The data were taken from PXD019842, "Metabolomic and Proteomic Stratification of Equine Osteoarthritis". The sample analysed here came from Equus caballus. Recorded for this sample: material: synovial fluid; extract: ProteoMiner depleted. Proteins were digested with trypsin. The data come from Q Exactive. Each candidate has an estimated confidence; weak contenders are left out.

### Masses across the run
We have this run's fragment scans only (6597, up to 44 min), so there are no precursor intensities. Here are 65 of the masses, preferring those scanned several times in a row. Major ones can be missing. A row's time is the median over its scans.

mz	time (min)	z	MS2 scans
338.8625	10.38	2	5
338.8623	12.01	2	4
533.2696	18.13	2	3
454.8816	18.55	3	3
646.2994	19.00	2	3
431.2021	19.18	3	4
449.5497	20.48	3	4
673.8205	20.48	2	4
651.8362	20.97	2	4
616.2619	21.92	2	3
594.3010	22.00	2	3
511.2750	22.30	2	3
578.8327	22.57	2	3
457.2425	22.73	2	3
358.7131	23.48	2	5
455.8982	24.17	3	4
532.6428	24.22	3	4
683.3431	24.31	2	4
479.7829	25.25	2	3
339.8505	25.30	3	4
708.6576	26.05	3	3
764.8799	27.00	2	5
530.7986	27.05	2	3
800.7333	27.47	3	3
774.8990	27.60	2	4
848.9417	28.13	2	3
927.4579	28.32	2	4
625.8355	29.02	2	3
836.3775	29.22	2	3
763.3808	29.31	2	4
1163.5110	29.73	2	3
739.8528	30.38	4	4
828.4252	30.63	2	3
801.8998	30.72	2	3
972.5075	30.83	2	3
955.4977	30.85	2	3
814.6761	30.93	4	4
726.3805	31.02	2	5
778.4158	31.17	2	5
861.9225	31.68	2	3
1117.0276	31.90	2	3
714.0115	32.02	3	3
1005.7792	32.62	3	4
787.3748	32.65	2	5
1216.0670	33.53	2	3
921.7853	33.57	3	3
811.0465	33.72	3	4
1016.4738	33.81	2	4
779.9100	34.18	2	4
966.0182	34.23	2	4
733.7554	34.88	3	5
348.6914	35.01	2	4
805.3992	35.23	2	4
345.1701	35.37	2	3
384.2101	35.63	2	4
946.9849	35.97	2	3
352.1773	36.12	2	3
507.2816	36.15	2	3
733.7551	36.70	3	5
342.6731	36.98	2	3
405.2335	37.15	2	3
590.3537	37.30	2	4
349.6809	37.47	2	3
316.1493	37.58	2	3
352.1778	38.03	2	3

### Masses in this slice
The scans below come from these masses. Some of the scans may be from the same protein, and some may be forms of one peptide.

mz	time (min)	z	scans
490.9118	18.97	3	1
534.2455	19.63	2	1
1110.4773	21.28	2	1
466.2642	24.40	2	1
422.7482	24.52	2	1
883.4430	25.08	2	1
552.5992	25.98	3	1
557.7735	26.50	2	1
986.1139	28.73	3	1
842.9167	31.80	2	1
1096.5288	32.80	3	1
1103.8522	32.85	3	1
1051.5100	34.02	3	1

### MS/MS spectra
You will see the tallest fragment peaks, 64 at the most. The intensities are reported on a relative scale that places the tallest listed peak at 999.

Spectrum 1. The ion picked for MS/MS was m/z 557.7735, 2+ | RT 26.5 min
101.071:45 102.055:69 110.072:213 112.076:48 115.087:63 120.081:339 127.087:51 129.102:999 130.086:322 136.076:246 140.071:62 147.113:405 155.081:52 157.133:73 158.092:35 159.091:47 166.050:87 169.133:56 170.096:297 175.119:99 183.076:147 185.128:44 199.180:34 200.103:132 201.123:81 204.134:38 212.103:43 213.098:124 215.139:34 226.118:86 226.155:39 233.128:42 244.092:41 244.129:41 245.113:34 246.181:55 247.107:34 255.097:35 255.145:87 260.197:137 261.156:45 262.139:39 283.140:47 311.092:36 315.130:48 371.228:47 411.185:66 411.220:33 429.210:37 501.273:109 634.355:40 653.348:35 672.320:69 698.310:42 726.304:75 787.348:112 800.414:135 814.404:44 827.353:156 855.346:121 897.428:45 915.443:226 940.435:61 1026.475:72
Explained peaks:
147.113	y1
260.197	y2
411.220	y3
653.348	y5
800.414	y6
915.443	y7
200.103	b2
315.130	b3
855.346	b7
129.102	y1-H2O
130.086	y1-NH3
897.428	y7-H2O
1026.475	y8-NH3
183.076	b2-NH3
827.353	a7
101.071	immonium Q
102.055	immonium E
120.081	immonium F
ID: AQDFLEELK with a sodium ion in place of a proton (+21.982 Da) (unlocalised), probability 0.90

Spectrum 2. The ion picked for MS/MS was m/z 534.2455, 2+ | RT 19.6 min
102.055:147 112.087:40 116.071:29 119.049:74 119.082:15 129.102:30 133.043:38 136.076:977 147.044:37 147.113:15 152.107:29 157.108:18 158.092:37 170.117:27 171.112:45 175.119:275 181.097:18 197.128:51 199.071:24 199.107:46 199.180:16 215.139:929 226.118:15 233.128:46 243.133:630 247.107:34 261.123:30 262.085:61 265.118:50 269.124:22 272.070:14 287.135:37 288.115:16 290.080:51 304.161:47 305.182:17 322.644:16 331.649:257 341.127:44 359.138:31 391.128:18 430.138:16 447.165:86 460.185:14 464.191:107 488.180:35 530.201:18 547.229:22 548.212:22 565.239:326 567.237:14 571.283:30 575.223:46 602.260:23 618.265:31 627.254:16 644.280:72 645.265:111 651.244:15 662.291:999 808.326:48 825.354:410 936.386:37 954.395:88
Explained peaks:
175.119	y1
304.161	y2
464.191	y3
565.239	y4
662.291	y5
331.649	y5++
825.354	y6
954.395	y7
243.133	b2
157.108	y1-H2O
158.092	y1-NH3
287.135	y2-NH3
447.165	y3-NH3
547.229	y4-H2O
548.212	y4-NH3
644.280	y5-H2O
645.265	y5-NH3
322.644	y5-H2O++
808.326	y6-NH3
936.386	y7-H2O
215.139	a2
171.112	int PT-CO
181.097	int PT-H2O
199.107	int PT
233.128	int YP-CO
261.123	int YP
262.085	int TC(cam)
272.070	int C(cam)E-H2O
290.080	int C(cam)E
341.127	int PTC(cam)-H2O
359.138	int PTC(cam)
391.128	int TC(cam)E
488.180	int PTC(cam)E
102.055	immonium E
112.087	immonium R-NH3
133.043	immonium C(cam)
136.076	immonium Y
ID: LEYPTC(cam)ER, probability 0.99

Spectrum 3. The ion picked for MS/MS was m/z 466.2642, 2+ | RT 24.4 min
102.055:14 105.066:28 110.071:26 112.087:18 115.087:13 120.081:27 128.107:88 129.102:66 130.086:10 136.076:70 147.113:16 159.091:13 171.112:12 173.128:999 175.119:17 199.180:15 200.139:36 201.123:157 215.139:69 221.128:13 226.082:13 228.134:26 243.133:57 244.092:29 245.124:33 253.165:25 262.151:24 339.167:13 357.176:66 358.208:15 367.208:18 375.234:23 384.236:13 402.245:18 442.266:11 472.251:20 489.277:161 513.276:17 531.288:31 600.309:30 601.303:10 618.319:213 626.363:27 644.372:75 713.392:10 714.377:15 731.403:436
Explained peaks:
262.151	y2
375.234	y3
489.277	y4
618.319	y5
731.403	y6
201.123	b2
245.124	y2-NH3
358.208	y3-NH3
472.251	y4-NH3
600.309	y5-H2O
713.392	y6-H2O
714.377	y6-NH3
173.128	a2
200.139	int NL-CO
215.139	int LE-CO
226.082	int EN-H2O
228.134	int NL
243.133	int LE
244.092	int EN
339.167	int LEN-H2O
357.176	int LEN
384.236	int NLR
513.276	int ENLR
102.055	immonium E
112.087	immonium R-NH3
ID: SILENLRS, probability 0.99

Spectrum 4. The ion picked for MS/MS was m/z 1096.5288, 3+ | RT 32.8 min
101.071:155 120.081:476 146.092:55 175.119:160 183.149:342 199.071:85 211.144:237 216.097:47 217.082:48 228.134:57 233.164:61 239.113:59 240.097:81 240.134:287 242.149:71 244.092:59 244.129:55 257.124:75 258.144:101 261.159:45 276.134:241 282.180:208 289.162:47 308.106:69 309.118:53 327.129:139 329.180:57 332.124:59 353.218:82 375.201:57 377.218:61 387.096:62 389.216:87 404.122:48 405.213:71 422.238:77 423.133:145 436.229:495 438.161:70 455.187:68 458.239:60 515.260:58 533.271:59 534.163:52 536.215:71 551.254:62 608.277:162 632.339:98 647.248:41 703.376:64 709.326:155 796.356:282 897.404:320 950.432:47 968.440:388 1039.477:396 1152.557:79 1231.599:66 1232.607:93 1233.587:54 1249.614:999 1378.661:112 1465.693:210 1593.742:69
Explained peaks:
175.119	y1
289.162	y2
436.229	y3
551.254	y4
276.134	y4++
608.277	y5
709.326	y6
796.356	y7
897.404	y8
968.440	y9
1039.477	y10
1152.557	y11
1249.614	y12
1378.661	y13
1465.693	y14
1593.742	y15
258.144	b3
405.213	b4
533.271	b5
632.339	b6
703.376	b7
950.432	y9-H2O
1231.599	y12-H2O
240.134	b3-H2O
515.260	b5-H2O
377.218	a4
183.149	int PL-CO
199.071	int SE-H2O
211.144	int PL
216.097	int QS
217.082	int SE
228.134	int QV
233.164	int LF-CO
242.149	int LQ
244.092	int QD
244.129	int AAT
257.124	int QQ
261.159	int LF
282.180	int PLA
308.106	int C(cam)F
329.180	int SLQ
353.218	int PLAA
375.201	int FQV
389.216	int LFQ
404.122	int QDC(cam)
423.133	int DC(cam)F
536.215	int DC(cam)FL
101.071	immonium Q
120.081	immonium F
1232.607	y12-H2O iso1
ID: GSLFQVASLQDC(cam)FLQQSEPLAATSTGDFNR, probability 0.99

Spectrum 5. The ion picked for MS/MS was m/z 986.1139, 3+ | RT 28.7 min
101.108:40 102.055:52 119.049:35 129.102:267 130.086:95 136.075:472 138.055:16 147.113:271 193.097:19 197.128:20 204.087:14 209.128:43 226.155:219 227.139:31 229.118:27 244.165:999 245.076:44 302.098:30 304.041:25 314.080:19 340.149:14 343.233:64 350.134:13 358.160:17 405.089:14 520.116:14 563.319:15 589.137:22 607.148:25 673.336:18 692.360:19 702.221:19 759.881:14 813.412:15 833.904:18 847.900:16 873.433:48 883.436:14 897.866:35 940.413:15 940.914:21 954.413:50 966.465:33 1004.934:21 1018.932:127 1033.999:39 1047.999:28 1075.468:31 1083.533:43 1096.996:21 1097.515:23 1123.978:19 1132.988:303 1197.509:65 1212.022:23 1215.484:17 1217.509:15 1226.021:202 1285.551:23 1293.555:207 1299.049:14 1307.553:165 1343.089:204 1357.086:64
Explained peaks:
147.113	y1
244.165	y2
343.233	y3
563.319	y5
692.360	y6
1083.533	y18++
304.041	b2
405.089	b3
520.116	b4
607.148	b5
897.866	b15++
954.413	b16++
1018.932	b17++
1075.468	b18++
1132.988	b19++
1197.509	b20++
1226.021	b21++
1307.553	b22++
1357.086	b23++
129.102	y1-H2O
130.086	y1-NH3
226.155	y2-H2O
227.139	y2-NH3
589.137	b5-H2O
702.221	b6-H2O
1215.484	b10-NH3
1123.978	b19-H2O++
1217.509	b21-NH3++
1299.049	b22-NH3++
197.128	int VP
229.118	int LD
245.076	int DE
302.098	int DEG
340.149	int ELD-H2O
350.134	int EGY
358.160	int ELD
101.108	immonium K
102.055	immonium E
136.075	immonium Y
ID: C(pyrocam)C(cam)TDSLAERRPC(cam)FSALELDEGYVPK, probability 0.90

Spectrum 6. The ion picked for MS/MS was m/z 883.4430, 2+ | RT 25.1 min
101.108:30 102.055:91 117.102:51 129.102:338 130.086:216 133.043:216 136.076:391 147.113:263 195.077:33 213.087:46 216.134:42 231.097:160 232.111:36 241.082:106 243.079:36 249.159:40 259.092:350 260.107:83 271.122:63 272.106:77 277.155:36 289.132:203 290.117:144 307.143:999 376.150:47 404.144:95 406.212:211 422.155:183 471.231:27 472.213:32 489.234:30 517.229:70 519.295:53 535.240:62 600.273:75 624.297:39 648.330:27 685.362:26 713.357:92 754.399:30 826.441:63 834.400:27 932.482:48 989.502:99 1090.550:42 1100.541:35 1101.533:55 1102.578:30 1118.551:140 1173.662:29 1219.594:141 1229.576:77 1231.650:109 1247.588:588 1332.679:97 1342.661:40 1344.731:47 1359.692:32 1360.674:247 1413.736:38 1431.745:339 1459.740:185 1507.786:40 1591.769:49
Explained peaks:
147.113	y1
307.143	y2
406.212	y3
519.295	y4
834.400	y7
1231.650	y10
1344.731	y11
1507.786	y12
754.399	y12++
259.092	b2
422.155	b3
535.240	b4
932.482	b7
989.502	b8
1118.551	b9
1247.588	b10
624.297	b10++
1360.674	b11
1459.740	b12
129.102	y1-H2O
130.086	y1-NH3
289.132	y2-H2O
290.117	y2-NH3
241.082	b2-H2O
404.144	b3-H2O
517.229	b4-H2O
1100.541	b9-H2O
1229.576	b10-H2O
1342.661	b11-H2O
102.055	a1
231.097	a2
1090.550	a9
1219.594	a10
1332.679	a11
1431.745	a12
232.111	int VC(cam)-CO
249.159	int YL-CO
260.107	int VC(cam)
277.155	int YL
471.231	int QRGE
472.213	int RGEE
101.108	immonium K
133.043	immonium C(cam)
136.076	immonium Y
ID: EEYLIQRGEEIVC(cam)K, probability 0.99

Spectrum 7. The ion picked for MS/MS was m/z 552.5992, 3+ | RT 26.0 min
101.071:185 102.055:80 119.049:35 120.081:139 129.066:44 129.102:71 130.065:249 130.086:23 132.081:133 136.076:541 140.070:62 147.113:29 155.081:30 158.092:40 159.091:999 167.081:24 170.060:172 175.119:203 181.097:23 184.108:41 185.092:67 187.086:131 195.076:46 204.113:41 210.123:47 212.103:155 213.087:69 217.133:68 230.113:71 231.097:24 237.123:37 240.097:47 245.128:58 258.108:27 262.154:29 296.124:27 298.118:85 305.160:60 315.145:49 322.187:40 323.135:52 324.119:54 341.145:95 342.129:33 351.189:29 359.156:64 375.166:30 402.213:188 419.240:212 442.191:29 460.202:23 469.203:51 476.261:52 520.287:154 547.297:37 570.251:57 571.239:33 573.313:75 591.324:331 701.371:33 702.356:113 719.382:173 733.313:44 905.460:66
Explained peaks:
175.119	y1
322.187	y2
419.240	y3
210.123	y3++
520.287	y4
591.324	y5
719.382	y6
905.460	y7
230.113	b2
359.156	b3
158.092	y1-NH3
305.160	y2-NH3
402.213	y3-NH3
573.313	y5-H2O
701.371	y6-H2O
702.356	y6-NH3
351.189	y6-H2O++
212.103	b2-H2O
213.087	b2-NH3
341.145	b3-H2O
342.129	b3-NH3
469.203	b4-H2O
570.251	b5-H2O
571.239	b5-NH3
733.313	b6-H2O
101.071	a1
217.133	int PF-CO
231.097	int TE
240.097	int EQ-H2O
245.128	int PF
258.108	int EQ
315.145	int WQ
460.202	int TEQT
102.055	immonium E
120.081	immonium F
136.076	immonium Y
159.091	immonium W
ID: QTEQTYWQATPFR, probability 0.98

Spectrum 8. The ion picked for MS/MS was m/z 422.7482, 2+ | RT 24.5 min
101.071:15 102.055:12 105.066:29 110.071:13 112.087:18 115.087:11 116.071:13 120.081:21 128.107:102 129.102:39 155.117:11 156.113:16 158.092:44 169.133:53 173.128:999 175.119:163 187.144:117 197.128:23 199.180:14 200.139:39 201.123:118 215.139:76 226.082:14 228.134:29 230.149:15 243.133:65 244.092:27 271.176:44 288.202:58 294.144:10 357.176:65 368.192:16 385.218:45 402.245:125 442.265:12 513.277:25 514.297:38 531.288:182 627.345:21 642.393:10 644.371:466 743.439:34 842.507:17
Relative to scan 3, this peptide measures about 87.03 Da lighter. Recurring here: that scan's b2. Moved by the same mass: that scan's y2 to 175.119 (y1 here), y3 to 288.202 (y2 here), y4 to 402.245 (y3 here), y5 to 531.288 (y4 here), y6 to 644.371 (y5 here).
Explained peaks:
175.119	y1
288.202	y2
402.245	y3
531.288	y4
644.371	y5
201.123	b2
158.092	y1-NH3
271.176	y2-NH3
385.218	y3-NH3
513.277	y4-H2O
627.345	y5-NH3
173.128	a2
200.139	int NL-CO
215.139	int LE-CO
226.082	int EN-H2O
228.134	int NL
243.133	int LE
244.092	int EN
357.176	int LEN
102.055	immonium E
112.087	immonium R-NH3
ID: SILENLR, probability 0.95

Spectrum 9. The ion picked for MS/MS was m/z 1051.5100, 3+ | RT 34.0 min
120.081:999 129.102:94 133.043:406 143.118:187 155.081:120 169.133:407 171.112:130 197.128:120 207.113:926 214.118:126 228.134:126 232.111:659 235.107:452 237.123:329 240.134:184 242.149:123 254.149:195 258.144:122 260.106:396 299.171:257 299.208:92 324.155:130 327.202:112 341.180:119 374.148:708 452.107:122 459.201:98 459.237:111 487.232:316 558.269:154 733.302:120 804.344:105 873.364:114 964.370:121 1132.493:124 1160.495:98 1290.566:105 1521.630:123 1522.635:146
Explained peaks:
237.123	y2
324.155	y3
260.106	b2
374.148	b3
487.232	b4
558.269	b5
1290.566	b11
1521.630	b13
133.043	a1
232.111	a2
459.237	a4
143.118	int GI-CO
155.081	int PG
169.133	int PV-CO
171.112	int GI
197.128	int PV
207.113	int FS-CO
214.118	int VN
228.134	int NL
235.107	int FS
240.134	int GIS-H2O
242.149	int LQ
254.149	int PVG
258.144	int GIS
299.171	int NLA
327.202	int VNL
341.180	int SGPV
733.302	int PGFRC(cam)D
120.081	immonium F
1522.635	b13 iso1
ID: C(cam)VNLAPGFRC(cam)DAC(cam)PVGFSGPVLQGVGISFA, probability 0.90

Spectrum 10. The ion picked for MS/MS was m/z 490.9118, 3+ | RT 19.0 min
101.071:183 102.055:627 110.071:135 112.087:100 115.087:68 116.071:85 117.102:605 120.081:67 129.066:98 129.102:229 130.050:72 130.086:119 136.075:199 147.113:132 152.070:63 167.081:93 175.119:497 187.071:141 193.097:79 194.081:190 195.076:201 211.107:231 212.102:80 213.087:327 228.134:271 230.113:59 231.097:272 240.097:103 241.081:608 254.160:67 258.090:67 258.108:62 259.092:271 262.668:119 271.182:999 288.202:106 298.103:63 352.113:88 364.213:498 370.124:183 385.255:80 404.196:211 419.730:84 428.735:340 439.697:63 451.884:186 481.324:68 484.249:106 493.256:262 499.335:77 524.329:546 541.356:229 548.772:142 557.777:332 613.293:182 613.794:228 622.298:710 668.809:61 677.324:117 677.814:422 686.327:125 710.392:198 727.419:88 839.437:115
Explained peaks:
175.119	y1
288.202	y2
541.356	y4
271.182	y4++
727.419	y6
364.213	y6++
428.735	y7++
493.256	y8++
557.777	y9++
622.298	y10++
686.327	y11++
228.134	b2
524.329	y4-NH3
262.668	y4-NH3++
710.392	y6-NH3
839.437	y7-NH3
419.730	y7-H2O++
484.249	y8-H2O++
548.772	y9-H2O++
613.293	y10-H2O++
677.324	y11-H2O++
677.814	y11-NH3++
211.107	b2-NH3
187.071	int EG
230.113	int QE-CO
231.097	int EE-CO
240.097	int QE-H2O
241.081	int EE-H2O
254.160	int PR
258.108	int QE
259.092	int EE
101.071	immonium Q
102.055	immonium E
112.087	immonium R-NH3
613.794	y10-H2O++ iso1
ID: VQEEEEGEPRLR, probability 0.99

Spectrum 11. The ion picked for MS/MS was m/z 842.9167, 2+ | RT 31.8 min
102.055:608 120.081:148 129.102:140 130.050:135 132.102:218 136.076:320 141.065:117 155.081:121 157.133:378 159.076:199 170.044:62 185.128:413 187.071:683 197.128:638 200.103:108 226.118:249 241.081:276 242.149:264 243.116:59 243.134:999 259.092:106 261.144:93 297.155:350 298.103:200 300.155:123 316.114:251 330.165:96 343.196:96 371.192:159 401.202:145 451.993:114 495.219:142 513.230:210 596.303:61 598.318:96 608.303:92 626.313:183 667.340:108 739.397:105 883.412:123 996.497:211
Explained peaks:
132.102	y1
261.144	y2
185.128	b2
242.149	b3
371.192	b4
596.303	b7
667.340	b8
883.412	b10
996.497	b11
243.134	y2-H2O
157.133	a2
343.196	a4
200.103	int GAA
226.118	int PGA
297.155	int PGAA
298.103	int EGE-H2O
300.155	int LGE
316.114	int EGE
330.165	int SEL
401.202	int ASEL
513.230	int PGAASE
102.055	immonium E
ID: ALGEPGAASELLEGEEI, probability 0.99

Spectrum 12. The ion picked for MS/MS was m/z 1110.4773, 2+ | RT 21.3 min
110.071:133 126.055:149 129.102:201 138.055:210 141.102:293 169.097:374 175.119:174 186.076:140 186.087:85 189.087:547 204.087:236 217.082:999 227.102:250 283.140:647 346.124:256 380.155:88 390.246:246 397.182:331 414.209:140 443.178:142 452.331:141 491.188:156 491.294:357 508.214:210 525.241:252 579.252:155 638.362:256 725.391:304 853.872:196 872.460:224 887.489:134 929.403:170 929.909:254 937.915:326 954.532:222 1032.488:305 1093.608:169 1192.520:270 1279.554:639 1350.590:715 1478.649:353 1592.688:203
Explained peaks:
390.246	y3
491.294	y4
638.362	y5
725.391	y6
872.460	y7
1032.488	y8
1192.520	y9
1279.554	y10
1350.590	y11
1478.649	y12
1592.688	y13
853.872	y14++
937.915	y16++
217.082	b2
346.124	b3
443.178	b4
129.102	y1-H2O
929.403	y16-NH3++
189.087	a2
141.102	int PA-CO
169.097	int PA
186.087	int AN
227.102	int EP
283.140	int PAN
397.182	int PANN
525.241	int PANNQ
929.909	y16-NH3++ iso1
ID: SEEPANNQASC(cam)C(cam)FSFTSRK, probability 0.99

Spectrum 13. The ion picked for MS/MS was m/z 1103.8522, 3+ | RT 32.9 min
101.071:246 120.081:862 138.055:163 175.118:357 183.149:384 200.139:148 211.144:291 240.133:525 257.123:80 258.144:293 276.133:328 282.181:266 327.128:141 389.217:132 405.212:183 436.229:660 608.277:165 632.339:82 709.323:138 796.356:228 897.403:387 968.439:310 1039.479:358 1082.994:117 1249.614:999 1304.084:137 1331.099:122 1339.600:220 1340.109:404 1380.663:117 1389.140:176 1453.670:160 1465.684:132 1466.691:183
Against scan 4, this peptide measures about 21.97 Da heavier. The peaks in common include scan 4's y5, y6, y7, y8, y9, y10, y12 and y14.
Explained peaks:
175.118	y1
436.229	y3
276.133	y4++
608.277	y5
709.323	y6
796.356	y7
897.403	y8
968.439	y9
1039.479	y10
1249.614	y12
1465.684	y14
1304.084	y23++
1339.600	y24++
1389.140	y25++
258.144	b3
405.212	b4
632.339	b6
1331.099	y24-NH3++
240.133	b3-H2O
183.149	int PL-CO
211.144	int PL
257.123	int QQ
282.181	int PLA
389.217	int LFQ
101.071	immonium Q
120.081	immonium F
1340.109	y24++ iso1
1466.691	y14 iso1
ID: GSLFQVASLQDC(cam)FLQQSEPLAATSTGDFNR with a sodium ion in place of a proton (+21.982 Da) (unlocalised), probability 0.90

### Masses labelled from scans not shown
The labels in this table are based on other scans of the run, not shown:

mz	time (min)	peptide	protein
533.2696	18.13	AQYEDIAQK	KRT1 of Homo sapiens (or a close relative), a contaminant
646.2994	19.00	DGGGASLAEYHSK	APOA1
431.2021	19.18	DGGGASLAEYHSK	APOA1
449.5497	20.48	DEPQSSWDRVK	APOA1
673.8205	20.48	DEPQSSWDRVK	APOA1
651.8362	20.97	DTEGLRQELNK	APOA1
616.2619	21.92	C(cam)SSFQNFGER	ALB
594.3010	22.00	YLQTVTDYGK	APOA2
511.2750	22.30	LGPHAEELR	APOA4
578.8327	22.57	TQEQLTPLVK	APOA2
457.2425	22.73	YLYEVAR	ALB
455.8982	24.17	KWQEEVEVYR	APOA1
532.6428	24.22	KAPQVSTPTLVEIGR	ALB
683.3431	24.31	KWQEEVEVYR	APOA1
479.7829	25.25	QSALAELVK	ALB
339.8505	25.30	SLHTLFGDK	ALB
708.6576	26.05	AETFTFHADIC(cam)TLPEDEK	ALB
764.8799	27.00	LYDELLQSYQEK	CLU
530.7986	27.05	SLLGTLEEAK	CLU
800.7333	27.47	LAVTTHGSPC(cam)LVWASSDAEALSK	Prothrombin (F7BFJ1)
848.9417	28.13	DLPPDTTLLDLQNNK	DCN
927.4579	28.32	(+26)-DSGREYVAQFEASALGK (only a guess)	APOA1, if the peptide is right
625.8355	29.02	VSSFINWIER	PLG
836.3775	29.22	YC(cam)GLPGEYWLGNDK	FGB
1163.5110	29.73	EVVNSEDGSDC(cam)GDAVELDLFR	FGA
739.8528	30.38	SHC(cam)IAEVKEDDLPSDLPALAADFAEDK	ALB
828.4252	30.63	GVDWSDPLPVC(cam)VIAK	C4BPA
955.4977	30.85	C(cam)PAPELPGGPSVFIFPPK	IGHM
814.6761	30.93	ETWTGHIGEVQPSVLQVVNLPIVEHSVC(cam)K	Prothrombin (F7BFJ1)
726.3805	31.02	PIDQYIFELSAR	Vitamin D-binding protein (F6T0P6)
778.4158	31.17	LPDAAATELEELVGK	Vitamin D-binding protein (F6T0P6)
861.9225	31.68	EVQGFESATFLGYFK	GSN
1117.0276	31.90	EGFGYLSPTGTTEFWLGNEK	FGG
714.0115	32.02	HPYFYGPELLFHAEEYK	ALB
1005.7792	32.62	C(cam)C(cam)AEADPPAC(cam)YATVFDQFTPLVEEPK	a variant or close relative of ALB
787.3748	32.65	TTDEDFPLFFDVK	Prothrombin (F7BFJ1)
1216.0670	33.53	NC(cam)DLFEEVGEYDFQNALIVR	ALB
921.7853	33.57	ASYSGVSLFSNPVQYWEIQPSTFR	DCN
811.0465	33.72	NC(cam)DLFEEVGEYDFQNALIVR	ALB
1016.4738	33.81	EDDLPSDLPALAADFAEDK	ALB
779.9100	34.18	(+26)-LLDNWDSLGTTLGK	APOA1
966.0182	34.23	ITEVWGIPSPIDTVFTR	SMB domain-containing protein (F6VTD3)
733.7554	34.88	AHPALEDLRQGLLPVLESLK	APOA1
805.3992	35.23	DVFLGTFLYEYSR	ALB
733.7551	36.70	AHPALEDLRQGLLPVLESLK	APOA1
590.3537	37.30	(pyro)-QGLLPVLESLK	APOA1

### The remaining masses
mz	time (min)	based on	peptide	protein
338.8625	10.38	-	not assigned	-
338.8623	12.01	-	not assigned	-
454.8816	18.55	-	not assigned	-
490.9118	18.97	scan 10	VQEEEEGEPRLR	SERPINA10
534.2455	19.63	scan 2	LEYPTC(cam)ER	CFH
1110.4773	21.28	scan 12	SEEPANNQASC(cam)C(cam)FSFTSRK	C-C motif chemokine (F6RLX6)
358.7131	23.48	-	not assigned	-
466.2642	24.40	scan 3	SILENLRS	FGB
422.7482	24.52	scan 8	SILENLR	FGB
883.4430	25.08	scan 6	EEYLIQRGEEIVC(cam)K	CFH
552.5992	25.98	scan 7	QTEQTYWQATPFR	THBS4
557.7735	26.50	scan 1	AQDFLEELK plus a sodium ion in place of a proton (+21.982 Da), site not determined	THBS4
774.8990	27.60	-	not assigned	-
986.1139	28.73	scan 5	C(pyrocam)C(cam)TDSLAERRPC(cam)FSALELDEGYVPK	ALB
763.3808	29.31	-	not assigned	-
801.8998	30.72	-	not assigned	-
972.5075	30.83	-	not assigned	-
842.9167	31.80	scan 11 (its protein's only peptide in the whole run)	ALGEPGAASELLEGEEI	DKK3 (rests on one peptide)
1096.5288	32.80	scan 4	GSLFQVASLQDC(cam)FLQQSEPLAATSTGDFNR	THBS4
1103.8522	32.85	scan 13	GSLFQVASLQDC(cam)FLQQSEPLAATSTGDFNR with a sodium ion in place of a proton (+21.982 Da); the site is not settled	THBS4
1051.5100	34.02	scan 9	C(cam)VNLAPGFRC(cam)DAC(cam)PVGFSGPVLQGVGISFA	THBS4
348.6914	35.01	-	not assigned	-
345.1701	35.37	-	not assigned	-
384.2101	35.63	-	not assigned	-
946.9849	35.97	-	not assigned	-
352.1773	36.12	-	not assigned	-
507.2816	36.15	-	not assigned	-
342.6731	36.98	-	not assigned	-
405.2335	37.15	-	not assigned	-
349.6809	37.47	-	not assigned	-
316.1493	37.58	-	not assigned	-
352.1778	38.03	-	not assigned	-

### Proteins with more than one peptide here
- Scans 1, 4, 7, 9 and 13: 4 peptides of Thrombospondin-4 (THBS4, F7E0P3). These scans cover residues 179-187, 192-221, 341-370 and 815-827 of its 961 residues.
- Scans 2 and 6: 2 peptides of Complement factor H (CFH, F7E3H8). These scans cover residues 847-860 and 1178-1185 of its 1192 residues.
- Scans 3 and 8: 2 peptides of Fibrinogen beta chain (FGB, F6PH38). These scans cover residues 204-211 of its 495 residues.